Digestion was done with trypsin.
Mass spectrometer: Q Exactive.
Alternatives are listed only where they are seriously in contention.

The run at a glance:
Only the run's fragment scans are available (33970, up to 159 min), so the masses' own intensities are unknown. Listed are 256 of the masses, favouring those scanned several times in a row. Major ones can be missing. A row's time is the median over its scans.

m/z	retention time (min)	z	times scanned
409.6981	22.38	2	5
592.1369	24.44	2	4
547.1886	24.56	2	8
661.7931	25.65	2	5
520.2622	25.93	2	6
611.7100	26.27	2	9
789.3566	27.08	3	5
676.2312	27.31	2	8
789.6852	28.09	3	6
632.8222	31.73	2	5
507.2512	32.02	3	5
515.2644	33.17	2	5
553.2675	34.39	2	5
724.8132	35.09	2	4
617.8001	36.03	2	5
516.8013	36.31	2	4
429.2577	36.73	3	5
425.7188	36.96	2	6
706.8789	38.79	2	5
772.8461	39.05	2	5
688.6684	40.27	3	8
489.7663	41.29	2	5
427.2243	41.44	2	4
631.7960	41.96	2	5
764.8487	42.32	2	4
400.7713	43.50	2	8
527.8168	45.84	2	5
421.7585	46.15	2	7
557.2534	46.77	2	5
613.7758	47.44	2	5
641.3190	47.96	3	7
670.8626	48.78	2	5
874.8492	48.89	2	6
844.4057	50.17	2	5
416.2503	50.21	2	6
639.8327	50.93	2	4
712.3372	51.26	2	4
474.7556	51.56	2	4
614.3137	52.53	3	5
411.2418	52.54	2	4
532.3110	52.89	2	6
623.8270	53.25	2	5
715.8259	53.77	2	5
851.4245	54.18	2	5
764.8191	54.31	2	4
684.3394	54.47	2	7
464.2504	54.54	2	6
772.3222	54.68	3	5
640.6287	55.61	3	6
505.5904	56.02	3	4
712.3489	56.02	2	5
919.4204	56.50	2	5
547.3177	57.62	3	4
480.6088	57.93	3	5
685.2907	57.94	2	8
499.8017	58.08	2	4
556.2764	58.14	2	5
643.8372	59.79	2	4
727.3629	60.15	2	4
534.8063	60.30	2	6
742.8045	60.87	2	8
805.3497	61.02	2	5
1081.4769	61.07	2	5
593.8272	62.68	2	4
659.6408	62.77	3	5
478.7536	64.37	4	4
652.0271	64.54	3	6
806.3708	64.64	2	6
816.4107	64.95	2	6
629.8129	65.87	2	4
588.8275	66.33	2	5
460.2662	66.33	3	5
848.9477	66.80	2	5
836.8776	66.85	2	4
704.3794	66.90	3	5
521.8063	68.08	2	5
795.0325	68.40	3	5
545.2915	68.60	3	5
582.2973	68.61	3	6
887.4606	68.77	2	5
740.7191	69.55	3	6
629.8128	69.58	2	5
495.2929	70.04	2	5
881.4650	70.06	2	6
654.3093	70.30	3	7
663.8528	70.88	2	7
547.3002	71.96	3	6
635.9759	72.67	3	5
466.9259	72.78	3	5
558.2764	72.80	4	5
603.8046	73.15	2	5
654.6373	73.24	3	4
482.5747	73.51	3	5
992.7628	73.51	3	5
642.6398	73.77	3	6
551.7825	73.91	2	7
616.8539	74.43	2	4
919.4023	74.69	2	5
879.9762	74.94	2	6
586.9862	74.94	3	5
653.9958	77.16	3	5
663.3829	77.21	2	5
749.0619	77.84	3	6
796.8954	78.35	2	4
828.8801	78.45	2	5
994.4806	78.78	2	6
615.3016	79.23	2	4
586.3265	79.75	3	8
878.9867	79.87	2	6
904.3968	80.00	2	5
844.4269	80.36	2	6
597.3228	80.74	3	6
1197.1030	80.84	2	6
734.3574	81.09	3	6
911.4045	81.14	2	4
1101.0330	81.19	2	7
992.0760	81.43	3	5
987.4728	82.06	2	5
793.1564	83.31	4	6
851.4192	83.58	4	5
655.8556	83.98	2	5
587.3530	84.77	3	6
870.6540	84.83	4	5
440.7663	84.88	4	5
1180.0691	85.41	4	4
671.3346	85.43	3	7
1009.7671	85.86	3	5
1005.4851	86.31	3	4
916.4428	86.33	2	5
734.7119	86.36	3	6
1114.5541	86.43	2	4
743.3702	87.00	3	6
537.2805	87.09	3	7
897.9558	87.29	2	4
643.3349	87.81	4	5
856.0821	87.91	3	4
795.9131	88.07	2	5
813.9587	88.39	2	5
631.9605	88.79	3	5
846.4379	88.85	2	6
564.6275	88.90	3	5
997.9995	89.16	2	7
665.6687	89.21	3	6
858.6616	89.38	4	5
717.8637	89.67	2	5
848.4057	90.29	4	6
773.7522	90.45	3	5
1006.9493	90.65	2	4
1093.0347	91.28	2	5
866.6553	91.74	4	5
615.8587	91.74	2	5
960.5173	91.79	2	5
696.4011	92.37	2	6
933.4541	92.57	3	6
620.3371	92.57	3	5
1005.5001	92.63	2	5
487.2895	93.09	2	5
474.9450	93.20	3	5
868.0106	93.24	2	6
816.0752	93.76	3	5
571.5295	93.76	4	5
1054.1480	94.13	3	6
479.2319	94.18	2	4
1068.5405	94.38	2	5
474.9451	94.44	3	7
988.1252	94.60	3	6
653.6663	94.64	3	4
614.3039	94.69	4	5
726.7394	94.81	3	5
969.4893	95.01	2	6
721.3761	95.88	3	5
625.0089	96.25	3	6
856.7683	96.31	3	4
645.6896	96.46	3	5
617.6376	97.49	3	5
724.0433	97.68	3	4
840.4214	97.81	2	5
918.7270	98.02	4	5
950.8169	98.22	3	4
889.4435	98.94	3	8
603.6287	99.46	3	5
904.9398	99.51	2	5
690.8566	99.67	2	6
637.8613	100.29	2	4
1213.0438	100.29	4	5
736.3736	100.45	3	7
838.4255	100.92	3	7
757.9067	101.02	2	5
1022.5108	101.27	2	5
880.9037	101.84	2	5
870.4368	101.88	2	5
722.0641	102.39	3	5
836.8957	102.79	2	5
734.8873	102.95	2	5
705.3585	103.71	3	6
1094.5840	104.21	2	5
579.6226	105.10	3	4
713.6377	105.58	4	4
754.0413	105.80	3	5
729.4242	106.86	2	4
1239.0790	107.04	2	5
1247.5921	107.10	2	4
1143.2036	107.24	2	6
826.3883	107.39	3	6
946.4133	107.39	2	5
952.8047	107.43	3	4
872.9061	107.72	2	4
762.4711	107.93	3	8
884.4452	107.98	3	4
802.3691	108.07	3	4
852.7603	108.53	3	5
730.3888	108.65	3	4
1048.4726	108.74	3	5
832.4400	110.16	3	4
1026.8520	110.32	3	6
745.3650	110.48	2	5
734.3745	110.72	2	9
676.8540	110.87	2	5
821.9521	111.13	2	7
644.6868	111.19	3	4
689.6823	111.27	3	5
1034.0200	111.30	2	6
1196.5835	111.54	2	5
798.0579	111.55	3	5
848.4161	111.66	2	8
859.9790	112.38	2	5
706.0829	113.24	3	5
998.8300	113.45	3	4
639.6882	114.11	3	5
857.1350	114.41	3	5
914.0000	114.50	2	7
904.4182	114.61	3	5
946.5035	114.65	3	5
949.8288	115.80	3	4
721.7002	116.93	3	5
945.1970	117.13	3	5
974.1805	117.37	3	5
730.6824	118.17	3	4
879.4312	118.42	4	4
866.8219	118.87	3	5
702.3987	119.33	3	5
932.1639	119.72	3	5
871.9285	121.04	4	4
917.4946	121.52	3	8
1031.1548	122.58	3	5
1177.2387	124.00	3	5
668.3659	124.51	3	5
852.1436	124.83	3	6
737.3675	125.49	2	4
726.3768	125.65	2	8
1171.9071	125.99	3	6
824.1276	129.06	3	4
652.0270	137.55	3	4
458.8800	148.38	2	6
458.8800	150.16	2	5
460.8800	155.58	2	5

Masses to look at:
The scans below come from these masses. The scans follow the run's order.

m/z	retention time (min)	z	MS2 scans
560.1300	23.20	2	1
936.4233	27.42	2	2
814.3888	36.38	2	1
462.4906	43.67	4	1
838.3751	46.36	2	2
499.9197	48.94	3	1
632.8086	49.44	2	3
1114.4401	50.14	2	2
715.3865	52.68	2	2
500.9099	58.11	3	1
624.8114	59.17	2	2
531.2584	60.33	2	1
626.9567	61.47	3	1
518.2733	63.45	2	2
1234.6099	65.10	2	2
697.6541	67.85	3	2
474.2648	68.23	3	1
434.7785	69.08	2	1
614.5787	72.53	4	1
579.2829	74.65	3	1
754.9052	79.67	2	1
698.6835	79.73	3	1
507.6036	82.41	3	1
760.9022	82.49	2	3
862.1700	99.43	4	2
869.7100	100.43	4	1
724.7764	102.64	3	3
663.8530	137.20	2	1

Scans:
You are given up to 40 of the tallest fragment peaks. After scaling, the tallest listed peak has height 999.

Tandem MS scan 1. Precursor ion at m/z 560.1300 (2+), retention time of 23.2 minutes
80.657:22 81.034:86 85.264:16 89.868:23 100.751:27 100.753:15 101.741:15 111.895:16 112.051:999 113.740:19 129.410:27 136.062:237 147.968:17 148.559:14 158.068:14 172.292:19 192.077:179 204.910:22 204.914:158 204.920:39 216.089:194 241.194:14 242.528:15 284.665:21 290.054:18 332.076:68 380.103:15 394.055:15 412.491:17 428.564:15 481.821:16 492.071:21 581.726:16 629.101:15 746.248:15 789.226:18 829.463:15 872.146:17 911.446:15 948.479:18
Labelled peaks: no assignments
Best match: unassigned

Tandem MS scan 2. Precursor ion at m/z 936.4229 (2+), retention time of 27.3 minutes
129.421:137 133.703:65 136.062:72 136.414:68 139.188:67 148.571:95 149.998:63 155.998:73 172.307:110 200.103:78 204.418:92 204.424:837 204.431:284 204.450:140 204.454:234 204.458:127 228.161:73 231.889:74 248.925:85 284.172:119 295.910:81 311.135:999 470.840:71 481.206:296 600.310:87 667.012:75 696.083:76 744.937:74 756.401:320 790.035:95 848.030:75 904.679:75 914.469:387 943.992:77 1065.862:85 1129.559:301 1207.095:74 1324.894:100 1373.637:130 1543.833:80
Labelled peaks:
284.172,y(2)
600.310,y(5)
756.401,y(7)
914.469,y(9)
1129.559,y(12)
1373.637,y(14)
311.135,b(3)
481.206,b(5)-H2O
200.103,internal AQ
Best match: (pyro)-QAQSTDEGSAGTGVNTTHK
ID confidence: 90%

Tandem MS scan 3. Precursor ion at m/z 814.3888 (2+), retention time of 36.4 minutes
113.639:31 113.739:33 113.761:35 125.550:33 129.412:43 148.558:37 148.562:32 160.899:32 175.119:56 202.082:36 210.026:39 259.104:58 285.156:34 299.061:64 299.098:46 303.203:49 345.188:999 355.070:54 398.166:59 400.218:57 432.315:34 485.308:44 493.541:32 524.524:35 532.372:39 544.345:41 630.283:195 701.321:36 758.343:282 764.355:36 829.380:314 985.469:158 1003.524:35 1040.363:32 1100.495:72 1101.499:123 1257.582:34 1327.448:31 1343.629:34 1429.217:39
Labelled peaks:
175.119,y(1)
345.188,y(3)
630.283,y(6)
701.321,y(7)
758.343,y(8)
829.380,y(9)
985.469,y(11)
1100.495,y(12)
1343.629,y(15)
285.156,b(3)
202.082,internal NS
259.104,internal GNS
Best match: LGNSGVDGVAGAP(ox)GDP(ox)GR
ID confidence: 70%
Not ruled out: another sequence or form (confidence 30%)

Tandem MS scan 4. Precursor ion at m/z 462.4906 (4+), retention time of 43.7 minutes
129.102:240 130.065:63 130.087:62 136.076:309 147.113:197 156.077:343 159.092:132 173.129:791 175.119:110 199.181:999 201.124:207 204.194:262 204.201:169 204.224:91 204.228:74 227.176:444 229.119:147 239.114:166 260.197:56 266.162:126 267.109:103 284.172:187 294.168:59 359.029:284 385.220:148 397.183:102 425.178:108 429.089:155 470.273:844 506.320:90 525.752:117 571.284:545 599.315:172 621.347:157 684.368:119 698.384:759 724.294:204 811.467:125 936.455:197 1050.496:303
Labelled peaks:
147.113,y(1)
284.172,y(2)
385.220,y(3)
571.284,y(5)
684.368,y(6)
294.168,b(2)
506.320,b(4)
621.347,b(5)
936.455,b(8)
1050.496,b(9)
525.752,b(9)^2
129.102,y(1)-H2O
130.087,y(1)-NH3
266.162,y(2)-H2O
425.178,internal GETH
Best match: HRLVDEEGNLIGETHK
ID confidence: 99%

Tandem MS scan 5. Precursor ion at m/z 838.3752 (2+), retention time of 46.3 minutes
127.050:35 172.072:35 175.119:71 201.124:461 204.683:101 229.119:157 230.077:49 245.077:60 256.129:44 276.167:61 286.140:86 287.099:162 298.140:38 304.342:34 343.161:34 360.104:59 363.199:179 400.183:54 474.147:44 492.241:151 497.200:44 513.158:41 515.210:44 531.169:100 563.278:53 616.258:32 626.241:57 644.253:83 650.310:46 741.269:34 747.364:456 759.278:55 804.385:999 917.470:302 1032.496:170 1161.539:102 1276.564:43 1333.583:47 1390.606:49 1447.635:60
Labelled peaks:
175.119,y(1)
276.167,y(2)
363.199,y(3)
492.241,y(4)
563.278,y(5)
650.310,y(6)
747.364,y(7)
804.385,y(8)
917.470,y(9)
1032.496,y(10)
1161.539,y(11)
1276.564,y(12)
1333.583,y(13)
1390.606,y(14)
1447.635,y(15)
229.119,b(2)
286.140,b(3)
343.161,b(4)
400.183,b(5)
515.210,b(6)
644.253,b(7)
759.278,b(8)
497.200,b(6)-H2O
626.241,b(7)-H2O
741.269,b(8)-H2O
201.124,a(2)
616.258,a(7)
172.072,internal GGG
230.077,internal GGD
245.077,internal DE
256.129,internal PSA
287.099,internal GGGD
360.104,internal DED
Best match: DLGGGDEDLGPSAESTR
ID confidence: 99%

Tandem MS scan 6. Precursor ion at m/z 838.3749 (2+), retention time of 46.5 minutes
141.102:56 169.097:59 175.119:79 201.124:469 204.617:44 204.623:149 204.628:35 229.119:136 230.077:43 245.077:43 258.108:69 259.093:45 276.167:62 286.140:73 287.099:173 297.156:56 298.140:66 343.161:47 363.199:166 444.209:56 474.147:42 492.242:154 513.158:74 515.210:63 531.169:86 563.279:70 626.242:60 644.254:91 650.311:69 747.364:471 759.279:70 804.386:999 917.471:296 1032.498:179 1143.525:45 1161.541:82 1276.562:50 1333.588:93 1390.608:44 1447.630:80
Same precursor as scan 5 and at about the same time. Shared peaks include that scan's y(8), y(9), y(10), y(11), y(12), y(13), y(14) and y(15).
Labelled peaks:
175.119,y(1)
276.167,y(2)
363.199,y(3)
492.242,y(4)
563.279,y(5)
650.311,y(6)
747.364,y(7)
804.386,y(8)
917.471,y(9)
1032.498,y(10)
1161.541,y(11)
1276.562,y(12)
1333.588,y(13)
1390.608,y(14)
1447.630,y(15)
229.119,b(2)
286.140,b(3)
343.161,b(4)
515.210,b(6)
644.254,b(7)
759.279,b(8)
1143.525,y(11)-H2O
626.242,b(7)-H2O
201.124,a(2)
230.077,internal GGD
245.077,internal DE
287.099,internal GGGD
Best match: DLGGGDEDLGPSAESTR
ID confidence: 99%

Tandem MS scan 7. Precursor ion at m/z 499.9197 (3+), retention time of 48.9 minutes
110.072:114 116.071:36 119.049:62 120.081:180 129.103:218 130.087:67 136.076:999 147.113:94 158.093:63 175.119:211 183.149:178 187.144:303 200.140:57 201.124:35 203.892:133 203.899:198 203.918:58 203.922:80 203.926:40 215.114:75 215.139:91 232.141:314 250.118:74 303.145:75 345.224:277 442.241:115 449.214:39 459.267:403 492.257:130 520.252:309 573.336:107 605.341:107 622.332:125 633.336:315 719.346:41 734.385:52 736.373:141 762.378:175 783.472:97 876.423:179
Labelled peaks:
175.119,y(1)
232.141,y(2)
345.224,y(3)
459.267,y(4)
622.332,y(5)
736.373,y(6)
449.214,b(3)
520.252,b(4)
633.336,b(5)
762.378,b(6)
876.423,b(7)
158.093,y(1)-NH3
215.114,y(2)-NH3
442.241,y(4)-NH3
719.346,y(6)-NH3
303.145,b(2)-NH3
492.257,a(4)
605.341,a(5)
734.385,a(6)
136.076,Y immonium
Best match: YREALENYNIGR
ID confidence: 99%

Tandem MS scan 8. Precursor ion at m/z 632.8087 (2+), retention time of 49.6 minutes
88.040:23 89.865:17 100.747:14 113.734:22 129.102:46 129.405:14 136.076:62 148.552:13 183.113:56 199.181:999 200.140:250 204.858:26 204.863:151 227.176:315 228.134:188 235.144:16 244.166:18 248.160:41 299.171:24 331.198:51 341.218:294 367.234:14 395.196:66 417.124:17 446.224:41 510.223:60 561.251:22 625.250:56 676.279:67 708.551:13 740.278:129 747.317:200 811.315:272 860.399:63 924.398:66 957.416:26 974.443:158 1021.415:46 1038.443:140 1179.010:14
Labelled peaks:
248.160,y(2)
395.196,y(3)
510.223,y(4)
625.250,y(5)
740.278,y(6)
811.315,y(7)
924.398,y(8)
1038.443,y(9)
227.176,b(2)
341.218,b(3)
129.102,y(1)-H2O
331.198,y(3)-CH4SO
446.224,y(4)-CH4SO
561.251,y(5)-CH4SO
676.279,y(6)-CH4SO
747.317,y(7)-CH4SO
860.399,y(8)-CH4SO
974.443,y(9)-CH4SO
1021.415,y(9)-NH3
199.181,a(2)
200.140,internal IN-CO
228.134,internal IN
299.171,internal NLA
417.124,internal ADDD
88.040,D immonium
Best match: LINLADDDM(ox)TK
ID confidence: 99%

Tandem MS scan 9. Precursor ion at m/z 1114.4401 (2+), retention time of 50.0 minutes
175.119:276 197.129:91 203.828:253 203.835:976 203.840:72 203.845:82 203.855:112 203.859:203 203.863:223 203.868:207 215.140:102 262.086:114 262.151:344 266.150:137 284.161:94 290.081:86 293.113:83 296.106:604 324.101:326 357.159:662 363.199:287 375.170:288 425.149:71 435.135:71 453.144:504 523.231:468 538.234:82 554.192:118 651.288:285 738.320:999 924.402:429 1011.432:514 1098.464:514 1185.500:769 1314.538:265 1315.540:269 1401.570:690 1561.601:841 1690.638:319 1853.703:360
Labelled peaks:
175.119,y(1)
262.151,y(2)
363.199,y(3)
523.231,y(4)
651.288,y(5)
738.320,y(6)
924.402,y(7)
1011.432,y(8)
1098.464,y(9)
1185.500,y(10)
1314.538,y(11)
1401.570,y(12)
1561.601,y(13)
1690.638,y(14)
1853.703,y(15)
215.140,b(2)
375.170,b(3)
538.234,b(4)
197.129,b(2)-H2O
357.159,b(3)-H2O
262.086,internal TC(cam)
290.081,internal EC(cam)
293.113,internal YE
296.106,internal C(cam)Y-CO
324.101,internal C(cam)Y
425.149,internal TC(cam)Y
435.135,internal C(cam)YE-H2O
453.144,internal C(cam)YE
554.192,internal TC(cam)YE
1315.540,y(11)+i
Best match: LTC(cam)YEC(cam)SESSSWSQC(cam)TSR
ID confidence: 99%

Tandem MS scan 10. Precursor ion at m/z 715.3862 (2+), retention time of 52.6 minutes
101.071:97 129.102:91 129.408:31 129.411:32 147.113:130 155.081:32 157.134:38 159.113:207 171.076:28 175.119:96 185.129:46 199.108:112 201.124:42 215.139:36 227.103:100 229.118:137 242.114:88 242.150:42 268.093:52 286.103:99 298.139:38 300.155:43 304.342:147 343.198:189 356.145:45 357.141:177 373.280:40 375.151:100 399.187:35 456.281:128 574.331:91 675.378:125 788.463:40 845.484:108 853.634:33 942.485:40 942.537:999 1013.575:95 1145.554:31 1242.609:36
Labelled peaks:
175.119,y(1)
574.331,y(5)
675.378,y(6)
788.463,y(7)
845.484,y(8)
942.537,y(9)
1013.575,y(10)
229.118,b(2)
298.139,b(3)-H2O
399.187,b(4)-H2O
201.124,a(2)
155.081,internal PG
215.139,internal LT
242.150,internal QL
375.151,internal DSTA
101.071,Q immonium
Best match: IDSTAPGLTSAQLR
ID confidence: 99%

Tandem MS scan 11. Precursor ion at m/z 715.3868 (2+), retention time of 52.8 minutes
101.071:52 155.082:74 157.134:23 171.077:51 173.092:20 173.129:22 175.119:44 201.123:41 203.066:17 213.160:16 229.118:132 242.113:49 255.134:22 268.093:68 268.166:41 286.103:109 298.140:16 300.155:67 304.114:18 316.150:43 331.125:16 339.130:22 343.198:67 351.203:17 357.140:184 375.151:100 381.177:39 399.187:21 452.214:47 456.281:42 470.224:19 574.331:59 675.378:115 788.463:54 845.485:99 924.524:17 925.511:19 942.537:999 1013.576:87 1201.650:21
Same precursor as scan 10 and at about the same time. Shared peaks include scan 10's b(2), y(1), y(5), y(6), y(7), y(8), y(9) and y(10).
Labelled peaks:
175.119,y(1)
574.331,y(5)
675.378,y(6)
788.463,y(7)
845.485,y(8)
942.537,y(9)
1013.576,y(10)
1201.650,y(12)
229.118,b(2)
316.150,b(3)
924.524,y(9)-H2O
925.511,y(9)-NH3
298.140,b(3)-H2O
399.187,b(4)-H2O
470.224,b(5)-H2O
201.123,a(2)
155.082,internal PG
173.092,internal TA
203.066,internal DS
268.166,internal PGL
286.103,internal DST-H2O
304.114,internal DST
375.151,internal DSTA
101.071,Q immonium
Best match: IDSTAPGLTSAQLR
ID confidence: 99%

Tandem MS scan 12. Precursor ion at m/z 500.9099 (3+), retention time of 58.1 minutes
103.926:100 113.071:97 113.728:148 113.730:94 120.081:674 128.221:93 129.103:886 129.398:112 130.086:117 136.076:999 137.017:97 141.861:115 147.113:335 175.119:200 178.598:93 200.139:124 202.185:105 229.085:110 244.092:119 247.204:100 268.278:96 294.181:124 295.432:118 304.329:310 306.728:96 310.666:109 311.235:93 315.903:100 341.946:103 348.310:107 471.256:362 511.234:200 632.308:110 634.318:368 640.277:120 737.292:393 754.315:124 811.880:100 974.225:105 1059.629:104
Labelled peaks:
147.113,y(1)
294.181,y(2)
511.234,y(4)
640.277,y(5)
754.315,y(6)
471.256,b(4)
634.318,b(5)
129.103,y(1)-H2O
130.086,y(1)-NH3
737.292,y(6)-NH3
244.092,internal NE
120.081,F immonium
136.076,Y immonium
Best match: KLNDYLNEGC(cam)FK
ID confidence: 99%

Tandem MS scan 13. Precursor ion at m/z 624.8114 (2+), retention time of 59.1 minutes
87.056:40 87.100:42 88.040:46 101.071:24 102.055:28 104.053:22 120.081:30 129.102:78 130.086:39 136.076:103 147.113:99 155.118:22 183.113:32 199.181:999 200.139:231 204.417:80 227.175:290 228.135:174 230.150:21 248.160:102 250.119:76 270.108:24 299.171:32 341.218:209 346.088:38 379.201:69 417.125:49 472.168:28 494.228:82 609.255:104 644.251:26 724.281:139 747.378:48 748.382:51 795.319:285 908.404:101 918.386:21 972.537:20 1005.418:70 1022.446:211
Relative to scan 8, the neutral mass is about 15.99 Da lighter. Shared peaks include that scan's b(2), b(3) and y(2). Moved by the same mass: that scan's y(3) to 379.201, y(4) to 494.228, y(5) to 609.255, y(6) to 724.281, y(7) to 795.319.
Labelled peaks:
147.113,y(1)
248.160,y(2)
379.201,y(3)
494.228,y(4)
609.255,y(5)
724.281,y(6)
795.319,y(7)
908.404,y(8)
1022.446,y(9)
227.175,b(2)
341.218,b(3)
129.102,y(1)-H2O
130.086,y(1)-NH3
230.150,y(2)-H2O
1005.418,y(9)-NH3
199.181,a(2)
200.139,internal IN-CO
228.135,internal IN
299.171,internal NLA
346.088,internal DDD
417.125,internal ADDD
87.056,N immonium
88.040,D immonium
104.053,M immonium
Best match: LINLADDDMTK
ID confidence: 99%

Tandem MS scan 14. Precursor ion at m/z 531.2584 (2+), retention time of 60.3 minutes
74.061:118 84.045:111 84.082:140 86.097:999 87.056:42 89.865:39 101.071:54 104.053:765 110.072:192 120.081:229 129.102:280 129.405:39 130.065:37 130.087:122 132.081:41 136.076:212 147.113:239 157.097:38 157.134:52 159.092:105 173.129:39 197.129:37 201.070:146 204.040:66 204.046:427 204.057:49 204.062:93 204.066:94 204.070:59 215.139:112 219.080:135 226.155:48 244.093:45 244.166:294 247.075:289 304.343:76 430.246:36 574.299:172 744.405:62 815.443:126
Labelled peaks:
147.113,y(1)
244.166,y(2)
430.246,y(3)
574.299,y(5)
744.405,y(7)
815.443,y(8)
247.075,b(2)
129.102,y(1)-H2O
130.087,y(1)-NH3
226.155,y(2)-H2O
219.080,a(2)
244.093,internal DAG
84.082,K-NH3 immonium
86.097,L/I immonium
104.053,M immonium
159.092,W immonium
Best match: MDAGIGSWPK
ID confidence: 99%

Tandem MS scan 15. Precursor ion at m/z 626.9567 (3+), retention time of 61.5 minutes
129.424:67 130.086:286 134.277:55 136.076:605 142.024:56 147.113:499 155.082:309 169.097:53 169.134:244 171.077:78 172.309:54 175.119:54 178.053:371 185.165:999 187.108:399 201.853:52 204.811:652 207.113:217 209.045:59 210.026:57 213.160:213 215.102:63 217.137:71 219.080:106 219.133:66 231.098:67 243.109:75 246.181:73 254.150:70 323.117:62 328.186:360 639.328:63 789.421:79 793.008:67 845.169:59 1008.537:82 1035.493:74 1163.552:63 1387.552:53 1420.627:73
Labelled peaks:
147.113,y(1)
246.181,y(2)
789.421,y(7)
1035.493,y(9)
1163.552,y(10)
1420.627,y(12)
213.160,b(2)
328.186,b(3)
130.086,y(1)-NH3
185.165,a(2)
Best match: LVDMPC(cam)QDMHTSAFVK
ID confidence: 99%

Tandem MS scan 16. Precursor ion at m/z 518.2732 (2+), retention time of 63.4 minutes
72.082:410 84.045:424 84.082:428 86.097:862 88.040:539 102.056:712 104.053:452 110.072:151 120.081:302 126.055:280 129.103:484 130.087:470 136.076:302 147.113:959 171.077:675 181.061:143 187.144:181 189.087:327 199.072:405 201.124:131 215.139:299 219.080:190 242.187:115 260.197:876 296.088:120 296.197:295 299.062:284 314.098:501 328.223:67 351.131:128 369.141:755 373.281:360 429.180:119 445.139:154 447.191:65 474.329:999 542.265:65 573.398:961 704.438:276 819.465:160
Labelled peaks:
147.113,y(1)
260.197,y(2)
373.281,y(3)
474.329,y(4)
573.398,y(5)
704.438,y(6)
819.465,y(7)
129.103,y(1)-H2O
130.087,y(1)-NH3
242.187,y(2)-H2O
199.072,b(2)-H2O
314.098,b(3)-H2O
445.139,b(4)-H2O
102.056,a(1)
189.087,a(2)
187.144,internal TL-CO
201.124,internal VT
215.139,internal TL
328.223,internal TLL
447.191,internal DMVT
72.082,V immonium
84.045,E-H2O immonium
84.082,K-NH3 immonium
86.097,L/I immonium
88.040,D immonium
104.053,M immonium
Best match: ESDMVTLLK
ID confidence: 99%

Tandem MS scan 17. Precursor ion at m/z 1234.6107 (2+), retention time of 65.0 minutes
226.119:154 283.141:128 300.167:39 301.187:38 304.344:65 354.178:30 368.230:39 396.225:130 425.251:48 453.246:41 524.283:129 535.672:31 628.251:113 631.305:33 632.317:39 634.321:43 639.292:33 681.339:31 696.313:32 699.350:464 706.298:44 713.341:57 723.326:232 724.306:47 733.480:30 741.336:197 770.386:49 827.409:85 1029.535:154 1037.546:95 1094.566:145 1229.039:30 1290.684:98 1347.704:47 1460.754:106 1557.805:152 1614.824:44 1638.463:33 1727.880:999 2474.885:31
Labelled peaks:
301.187,y(3)
699.350,y(7)
770.386,y(8)
827.409,y(9)
1037.546,y(11)
1094.566,y(12)
1290.684,y(14)
1347.704,y(15)
1460.754,y(16)
1557.805,y(17)
1614.824,y(18)
1727.880,y(19)
628.251,b(7)
741.336,b(8)
723.326,b(8)-H2O
724.306,b(8)-NH3
713.341,a(8)
226.119,internal PQ
283.141,internal GPQ
354.178,internal AGPQ
396.225,internal PQGI
Best match: GC(cam)AGPQGIP(ox)GPP(ox)GPVGPLGAP(ox)GPMGPK
ID confidence: 50%
Not ruled out: GC(cam)AGPQGIP(ox)GPP(ox)GPVGPLGAPGPM(ox)GPK (confidence 35%); another sequence or form (confidence 15%)
The fragments leave the site open.

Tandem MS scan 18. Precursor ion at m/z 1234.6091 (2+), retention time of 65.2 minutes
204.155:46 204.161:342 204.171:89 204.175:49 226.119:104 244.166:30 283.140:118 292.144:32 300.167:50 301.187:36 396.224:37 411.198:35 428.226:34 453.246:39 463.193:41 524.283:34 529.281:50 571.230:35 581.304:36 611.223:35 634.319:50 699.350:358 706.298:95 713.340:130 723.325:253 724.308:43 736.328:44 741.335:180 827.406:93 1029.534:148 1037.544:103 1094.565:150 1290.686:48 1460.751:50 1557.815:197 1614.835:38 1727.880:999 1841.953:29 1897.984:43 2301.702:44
Labelled peaks:
244.166,y(2)
301.187,y(3)
529.281,y(5)
699.350,y(7)
827.406,y(9)
1037.544,y(11)
1094.565,y(12)
1290.686,y(14)
1460.751,y(16)
1557.815,y(17)
1614.835,y(18)
1727.880,y(19)
1897.984,y(21)
571.230,b(6)
741.335,b(8)
611.223,b(7)-NH3
723.325,b(8)-H2O
724.308,b(8)-NH3
713.340,a(8)
226.119,internal PQ
283.140,internal GPQ
396.224,internal PQGI
Best match: GC(cam)AGPQGIP(ox)GPP(ox)GPVGPLGAP(ox)GPMGPK
ID confidence: 75%
Not ruled out: another sequence or form (confidence 25%)

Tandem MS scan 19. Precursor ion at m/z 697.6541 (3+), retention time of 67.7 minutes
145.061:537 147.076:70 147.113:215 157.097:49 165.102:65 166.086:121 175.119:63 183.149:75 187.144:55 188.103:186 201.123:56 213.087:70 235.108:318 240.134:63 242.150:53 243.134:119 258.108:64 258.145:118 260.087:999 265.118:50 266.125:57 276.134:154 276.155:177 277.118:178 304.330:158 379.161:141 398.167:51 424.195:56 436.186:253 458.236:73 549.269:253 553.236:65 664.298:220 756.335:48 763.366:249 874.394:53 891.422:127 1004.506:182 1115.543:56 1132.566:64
Labelled peaks:
147.113,y(1)
276.155,y(2)
436.186,y(3)
549.269,y(4)
664.298,y(5)
763.366,y(6)
891.422,y(7)
1004.506,y(8)
1132.566,y(9)
145.061,b(2)
260.087,b(3)
258.145,y(2)-H2O
874.394,y(7)-NH3
1115.543,y(9)-NH3
242.150,internal QL
258.108,internal QE
266.125,internal HQ
276.134,internal FQ
424.195,internal SAHQ
Best match: SGDFQESAHQLQVDLC(cam)EK
ID confidence: 99%

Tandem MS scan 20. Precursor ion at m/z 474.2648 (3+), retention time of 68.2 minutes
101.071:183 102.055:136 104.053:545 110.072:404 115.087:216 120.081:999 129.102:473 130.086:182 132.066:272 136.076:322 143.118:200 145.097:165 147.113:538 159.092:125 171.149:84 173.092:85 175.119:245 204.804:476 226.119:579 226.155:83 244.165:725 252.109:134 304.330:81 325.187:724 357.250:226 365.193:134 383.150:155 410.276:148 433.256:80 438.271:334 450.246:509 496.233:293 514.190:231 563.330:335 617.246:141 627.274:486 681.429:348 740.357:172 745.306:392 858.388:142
Labelled peaks:
147.113,y(1)
244.165,y(2)
357.250,y(3)
681.429,y(6)
365.193,b(4)
496.233,b(5)
627.274,b(6)
740.357,b(7)
129.102,y(1)-H2O
130.086,y(1)-NH3
226.155,y(2)-H2O
143.118,a(2)
252.109,internal GGH
325.187,internal PQV
383.150,internal GGHM
438.271,internal IPQV
101.071,Q immonium
104.053,M immonium
110.072,H immonium
Best match: LGGHMMIPQVLPK
ID confidence: 99%

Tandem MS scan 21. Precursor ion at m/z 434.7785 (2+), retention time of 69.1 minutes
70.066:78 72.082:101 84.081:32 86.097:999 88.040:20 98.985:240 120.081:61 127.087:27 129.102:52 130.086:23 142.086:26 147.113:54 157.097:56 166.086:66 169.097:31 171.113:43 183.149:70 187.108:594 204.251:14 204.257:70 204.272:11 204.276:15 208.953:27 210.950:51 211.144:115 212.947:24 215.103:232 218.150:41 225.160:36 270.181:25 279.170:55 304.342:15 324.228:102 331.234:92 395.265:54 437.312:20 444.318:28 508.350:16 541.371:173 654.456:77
Labelled peaks:
147.113,y(1)
218.150,y(2)
331.234,y(3)
444.318,y(4)
541.371,y(5)
654.456,y(6)
215.103,b(2)
129.102,y(1)-H2O
130.086,y(1)-NH3
88.040,a(1)
187.108,a(2)
183.149,internal LP-CO
211.144,internal LP
324.228,internal LPI
395.265,internal PILA
437.312,internal LPIL
70.066,P immonium
72.082,V immonium
84.081,K-NH3 immonium
86.097,L/I immonium
Best match: DVLPILAK
ID confidence: 99%

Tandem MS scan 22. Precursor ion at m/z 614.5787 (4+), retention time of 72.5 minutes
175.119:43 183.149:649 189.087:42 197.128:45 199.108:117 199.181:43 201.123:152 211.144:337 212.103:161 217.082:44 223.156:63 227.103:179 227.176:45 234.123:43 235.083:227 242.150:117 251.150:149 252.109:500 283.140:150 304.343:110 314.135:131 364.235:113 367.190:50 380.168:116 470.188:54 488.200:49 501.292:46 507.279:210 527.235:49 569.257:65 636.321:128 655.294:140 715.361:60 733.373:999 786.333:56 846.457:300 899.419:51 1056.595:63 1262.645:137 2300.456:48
Labelled peaks:
507.279,y(5)
636.321,y(6)
733.373,y(7)
367.190,y(7)^2
846.457,y(8)
1056.595,y(10)
252.109,b(2)
380.168,b(3)
527.235,b(4)
655.294,b(5)
786.333,b(6)
899.419,b(7)
1262.645,b(10)
715.361,y(7)-H2O
235.083,b(2)-NH3
183.149,internal PI-CO
189.087,internal ES-CO
199.108,internal PE-CO
199.181,internal LL-CO
211.144,internal PI
217.082,internal ES
223.156,internal IH-CO
227.103,internal PE
227.176,internal LL
251.150,internal IH
314.135,internal PES
364.235,internal IHL
488.200,internal PESSS
501.292,internal HLLH
Best match: NHQFQMIHLLHPIIPESSSVK
ID confidence: 99%

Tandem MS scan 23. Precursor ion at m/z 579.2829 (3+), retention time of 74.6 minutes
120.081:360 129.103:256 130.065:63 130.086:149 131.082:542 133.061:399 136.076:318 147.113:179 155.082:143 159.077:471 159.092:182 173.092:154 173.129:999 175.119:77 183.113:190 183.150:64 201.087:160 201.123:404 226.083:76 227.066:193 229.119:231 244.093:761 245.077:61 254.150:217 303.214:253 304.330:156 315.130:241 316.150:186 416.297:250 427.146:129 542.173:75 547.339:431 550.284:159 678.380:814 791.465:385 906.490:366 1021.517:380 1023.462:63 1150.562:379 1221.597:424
Labelled peaks:
147.113,y(1)
303.214,y(2)
416.297,y(3)
547.339,y(4)
678.380,y(5)
791.465,y(6)
906.490,y(7)
1021.517,y(8)
1150.562,y(9)
1221.597,y(10)
159.077,b(2)
129.103,y(1)-H2O
130.086,y(1)-NH3
254.150,b(3)-H2O
131.082,a(2)
173.092,internal AE-CO
173.129,internal SL-CO
183.113,internal SL-H2O
201.087,internal AE
201.123,internal SL
227.066,internal ED-H2O
229.119,internal LD
244.093,internal DQ
245.077,internal ED
315.130,internal DQA
316.150,internal SLD
Best match: ASLDQAEDDIMMLRK
ID confidence: 99%

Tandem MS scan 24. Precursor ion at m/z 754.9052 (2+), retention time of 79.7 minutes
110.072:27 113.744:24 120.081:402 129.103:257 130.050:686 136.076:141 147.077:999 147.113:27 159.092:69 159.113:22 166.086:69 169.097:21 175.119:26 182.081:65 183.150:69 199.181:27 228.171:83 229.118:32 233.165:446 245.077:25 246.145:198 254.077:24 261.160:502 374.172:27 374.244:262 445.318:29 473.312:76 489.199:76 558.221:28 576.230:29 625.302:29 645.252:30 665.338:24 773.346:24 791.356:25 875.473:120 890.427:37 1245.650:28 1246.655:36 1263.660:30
Labelled peaks:
147.077,y(1)
246.145,y(2)
261.160,b(2)
374.244,b(3)
473.312,b(4)
1263.660,b(11)
130.050,y(1)-NH3
229.118,y(2)-NH3
1245.650,b(11)-H2O
233.165,a(2)
445.318,a(4)
228.171,internal VK
245.077,internal ED
374.172,internal PFE
489.199,internal PFED
576.230,internal PFEDS
120.081,F immonium
1246.655,b(11)-H2O+i
Best match: LFLVKPFEDSSVQ
ID confidence: 65%
Not ruled out: another sequence or form (confidence 35%)

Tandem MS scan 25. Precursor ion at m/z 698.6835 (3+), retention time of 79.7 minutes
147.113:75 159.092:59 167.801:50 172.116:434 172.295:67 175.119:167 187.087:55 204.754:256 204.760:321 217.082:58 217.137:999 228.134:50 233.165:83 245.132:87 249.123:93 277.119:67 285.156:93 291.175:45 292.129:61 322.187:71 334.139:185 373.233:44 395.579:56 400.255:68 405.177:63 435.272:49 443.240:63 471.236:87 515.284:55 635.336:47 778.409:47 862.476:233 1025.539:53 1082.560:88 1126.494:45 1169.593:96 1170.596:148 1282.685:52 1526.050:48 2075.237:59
Labelled peaks:
147.113,y(1)
400.255,y(4)
515.284,y(5)
862.476,y(8)
1025.539,y(9)
1082.560,y(10)
1169.593,y(11)
1282.685,y(12)
245.132,b(2)
217.137,a(2)
292.129,internal GAY
334.139,internal FEG
405.177,internal FEGA
Best match: MIFEGAYISGYPLHDGPVK
ID confidence: 99%

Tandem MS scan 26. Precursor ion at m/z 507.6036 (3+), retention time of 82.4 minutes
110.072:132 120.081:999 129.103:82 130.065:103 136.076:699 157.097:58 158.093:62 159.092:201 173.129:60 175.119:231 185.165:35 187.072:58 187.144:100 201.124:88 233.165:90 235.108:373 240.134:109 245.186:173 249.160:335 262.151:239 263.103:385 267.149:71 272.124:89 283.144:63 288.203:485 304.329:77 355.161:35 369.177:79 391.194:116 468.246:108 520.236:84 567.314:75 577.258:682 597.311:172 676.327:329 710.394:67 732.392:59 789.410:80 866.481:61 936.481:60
Labelled peaks:
175.119,y(1)
262.151,y(2)
391.194,y(3)
520.236,y(4)
577.258,y(5)
676.327,y(6)
789.410,y(7)
936.481,y(8)
157.097,b(2)
272.124,b(3)
732.392,b(7)
158.093,y(1)-NH3
468.246,b(5)-H2O
567.314,b(6)-H2O
129.103,a(2)
173.129,internal TV-CO
187.072,internal GE
201.124,internal TV
120.081,F immonium
Best match: VGDLTVFIVGEESR
ID confidence: 99%

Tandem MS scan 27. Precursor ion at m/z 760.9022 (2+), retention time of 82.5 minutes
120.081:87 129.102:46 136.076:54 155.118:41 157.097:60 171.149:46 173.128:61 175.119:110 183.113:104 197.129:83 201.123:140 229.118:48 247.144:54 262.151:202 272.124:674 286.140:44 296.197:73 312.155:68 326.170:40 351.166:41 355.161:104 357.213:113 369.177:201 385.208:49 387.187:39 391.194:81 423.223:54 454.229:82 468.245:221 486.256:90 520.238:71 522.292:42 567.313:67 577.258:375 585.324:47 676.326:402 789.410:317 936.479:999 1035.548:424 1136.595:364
The same neutral mass as scan 26, in a different charge state and at about the same time. The peaks in common include that scan's y(1), y(2), y(3), y(4), y(5), y(6), y(7) and y(8).
Labelled peaks:
175.119,y(1)
262.151,y(2)
391.194,y(3)
520.238,y(4)
577.258,y(5)
676.326,y(6)
789.410,y(7)
936.479,y(8)
1035.548,y(9)
1136.595,y(10)
157.097,b(2)
272.124,b(3)
385.208,b(4)
486.256,b(5)
585.324,b(6)
468.245,b(5)-H2O
567.313,b(6)-H2O
129.102,a(2)
357.213,a(4)
173.128,internal TV-CO
183.113,internal TV-H2O
201.123,internal TV
229.118,internal DL
247.144,internal VF
286.140,internal GDL
387.187,internal GDLT
120.081,F immonium
Best match: VGDLTVFIVGEESR
ID confidence: 99%

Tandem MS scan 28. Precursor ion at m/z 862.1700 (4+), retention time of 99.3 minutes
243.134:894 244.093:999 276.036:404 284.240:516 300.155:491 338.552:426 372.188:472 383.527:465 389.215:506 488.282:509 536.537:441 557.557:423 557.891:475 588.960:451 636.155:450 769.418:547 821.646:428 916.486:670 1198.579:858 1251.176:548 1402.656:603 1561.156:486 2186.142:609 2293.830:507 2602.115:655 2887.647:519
Labelled peaks:
389.215,y(3)
488.282,y(4)
1198.579,y(11)
300.155,b(3)
769.418,b(7)
916.486,b(8)
1402.656,b(13)
372.188,y(3)-NH3
244.093,internal DGA
Best match: ALDALREFNEDGALEVLDQ(deam)FGNSDLSHVQNK
ID confidence: 30%
Not ruled out: ALDALREFNEDGALEVLDQFGNSDLSHVQNK with an M+1 precursor (confidence 15%); ALDALREFNEDGALEVLDQFGN(deam)SDLSHVQNK (confidence 5%); another sequence or form (confidence 50%)
The extra dalton could be deamidation or an isotope peak.

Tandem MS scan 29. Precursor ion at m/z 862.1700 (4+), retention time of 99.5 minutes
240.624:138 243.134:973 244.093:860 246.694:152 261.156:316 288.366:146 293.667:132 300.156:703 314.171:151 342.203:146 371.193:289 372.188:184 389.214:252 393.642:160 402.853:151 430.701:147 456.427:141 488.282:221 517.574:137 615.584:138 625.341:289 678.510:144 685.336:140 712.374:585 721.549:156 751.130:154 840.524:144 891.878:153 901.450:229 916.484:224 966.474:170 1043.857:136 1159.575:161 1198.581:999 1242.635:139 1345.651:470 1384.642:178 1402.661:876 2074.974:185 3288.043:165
Labelled peaks:
261.156,y(2)
389.214,y(3)
488.282,y(4)
625.341,y(5)
712.374,y(6)
1198.581,y(11)
1345.651,y(12)
300.156,b(3)
371.193,b(4)
916.484,b(8)
1159.575,b(10)
1402.661,b(13)
372.188,y(3)-NH3
1384.642,b(13)-H2O
243.134,internal LE
244.093,internal NE
314.171,internal ALE
342.203,internal LEV
Best match: ALDALREFNEDGALEVLDQ(deam)FGNSDLSHVQNK
ID confidence: 75%
Not ruled out: ALDALREFNEDGALEVLDQFGNSDLSHVQNK with an M+1 precursor (confidence 15%)
The extra dalton could be deamidation or an isotope peak.

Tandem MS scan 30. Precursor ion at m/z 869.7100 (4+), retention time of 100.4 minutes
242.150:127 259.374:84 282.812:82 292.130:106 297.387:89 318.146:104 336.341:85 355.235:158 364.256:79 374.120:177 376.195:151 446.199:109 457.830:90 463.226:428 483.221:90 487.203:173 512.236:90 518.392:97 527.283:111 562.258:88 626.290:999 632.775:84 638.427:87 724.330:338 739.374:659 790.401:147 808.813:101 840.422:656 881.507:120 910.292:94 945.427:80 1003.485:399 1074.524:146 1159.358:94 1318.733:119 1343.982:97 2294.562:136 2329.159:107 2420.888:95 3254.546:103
Labelled peaks:
376.195,y(3)
463.226,y(4)
626.290,y(5)
739.374,y(6)
840.422,y(7)
1003.485,y(8)
1074.524,y(9)
242.150,b(2)
355.235,b(3)
638.427,b(6)
881.507,b(8)
446.199,y(4)-NH3
1318.733,b(12)-H2O
Best match: QILLGIQDLLNDPNIKDPAQAEAYTIYSSNR with an M+2 precursor
ID confidence: 85%
Not ruled out: another sequence or form (confidence 15%)

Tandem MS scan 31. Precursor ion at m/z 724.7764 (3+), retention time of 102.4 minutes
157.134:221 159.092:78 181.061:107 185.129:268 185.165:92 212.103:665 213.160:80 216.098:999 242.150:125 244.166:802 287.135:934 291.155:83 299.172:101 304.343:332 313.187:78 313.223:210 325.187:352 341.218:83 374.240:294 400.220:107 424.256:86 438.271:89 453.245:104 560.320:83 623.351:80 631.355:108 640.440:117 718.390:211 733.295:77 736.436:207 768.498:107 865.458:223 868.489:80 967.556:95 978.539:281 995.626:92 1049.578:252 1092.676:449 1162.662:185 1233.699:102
Labelled peaks: no assignments
Best match: unidentified

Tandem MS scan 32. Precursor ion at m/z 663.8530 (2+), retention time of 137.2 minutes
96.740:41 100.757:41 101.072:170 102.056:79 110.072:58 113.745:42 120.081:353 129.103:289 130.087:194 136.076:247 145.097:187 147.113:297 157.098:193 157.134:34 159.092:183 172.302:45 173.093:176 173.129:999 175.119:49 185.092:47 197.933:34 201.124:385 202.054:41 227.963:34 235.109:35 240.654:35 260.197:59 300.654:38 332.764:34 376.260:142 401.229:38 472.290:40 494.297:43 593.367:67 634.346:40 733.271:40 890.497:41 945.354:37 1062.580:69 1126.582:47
Labelled peaks: no assignments
Best match: no peptide assigned

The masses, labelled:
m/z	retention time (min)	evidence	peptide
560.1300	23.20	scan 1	unknown
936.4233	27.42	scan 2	(pyro)-QAQSTDEGSAGTGVNTTHK
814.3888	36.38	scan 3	LGNSGVDGVAGAP(ox)GDP(ox)GR (uncertain)
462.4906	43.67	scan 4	HRLVDEEGNLIGETHK
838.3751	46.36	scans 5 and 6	DLGGGDEDLGPSAESTR
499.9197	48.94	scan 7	YREALENYNIGR
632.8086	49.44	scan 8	LINLADDDM(ox)TK
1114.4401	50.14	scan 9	LTC(cam)YEC(cam)SESSSWSQC(cam)TSR
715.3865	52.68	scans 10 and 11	IDSTAPGLTSAQLR
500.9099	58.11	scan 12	KLNDYLNEGC(cam)FK
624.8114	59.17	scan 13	LINLADDDMTK
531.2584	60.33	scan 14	MDAGIGSWPK
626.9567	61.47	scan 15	LVDMPC(cam)QDMHTSAFVK
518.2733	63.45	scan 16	ESDMVTLLK
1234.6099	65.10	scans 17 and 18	GC(cam)AGPQGIP(ox)GPP(ox)GPVGPLGAP(ox)GPMGPK (uncertain)
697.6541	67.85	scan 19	SGDFQESAHQLQVDLC(cam)EK
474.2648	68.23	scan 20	LGGHMMIPQVLPK
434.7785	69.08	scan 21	DVLPILAK
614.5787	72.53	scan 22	NHQFQMIHLLHPIIPESSSVK
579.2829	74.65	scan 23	ASLDQAEDDIMMLRK
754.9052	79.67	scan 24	LFLVKPFEDSSVQ (uncertain)
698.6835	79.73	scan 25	MIFEGAYISGYPLHDGPVK
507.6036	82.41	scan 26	VGDLTVFIVGEESR
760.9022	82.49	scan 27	VGDLTVFIVGEESR
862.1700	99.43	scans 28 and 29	ALDALREFNEDGALEVLDQ(deam)FGNSDLSHVQNK (uncertain)
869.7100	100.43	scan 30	QILLGIQDLLNDPNIKDPAQAEAYTIYSSNR with an M+2 precursor
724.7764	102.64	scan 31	unknown
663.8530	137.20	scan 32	unknown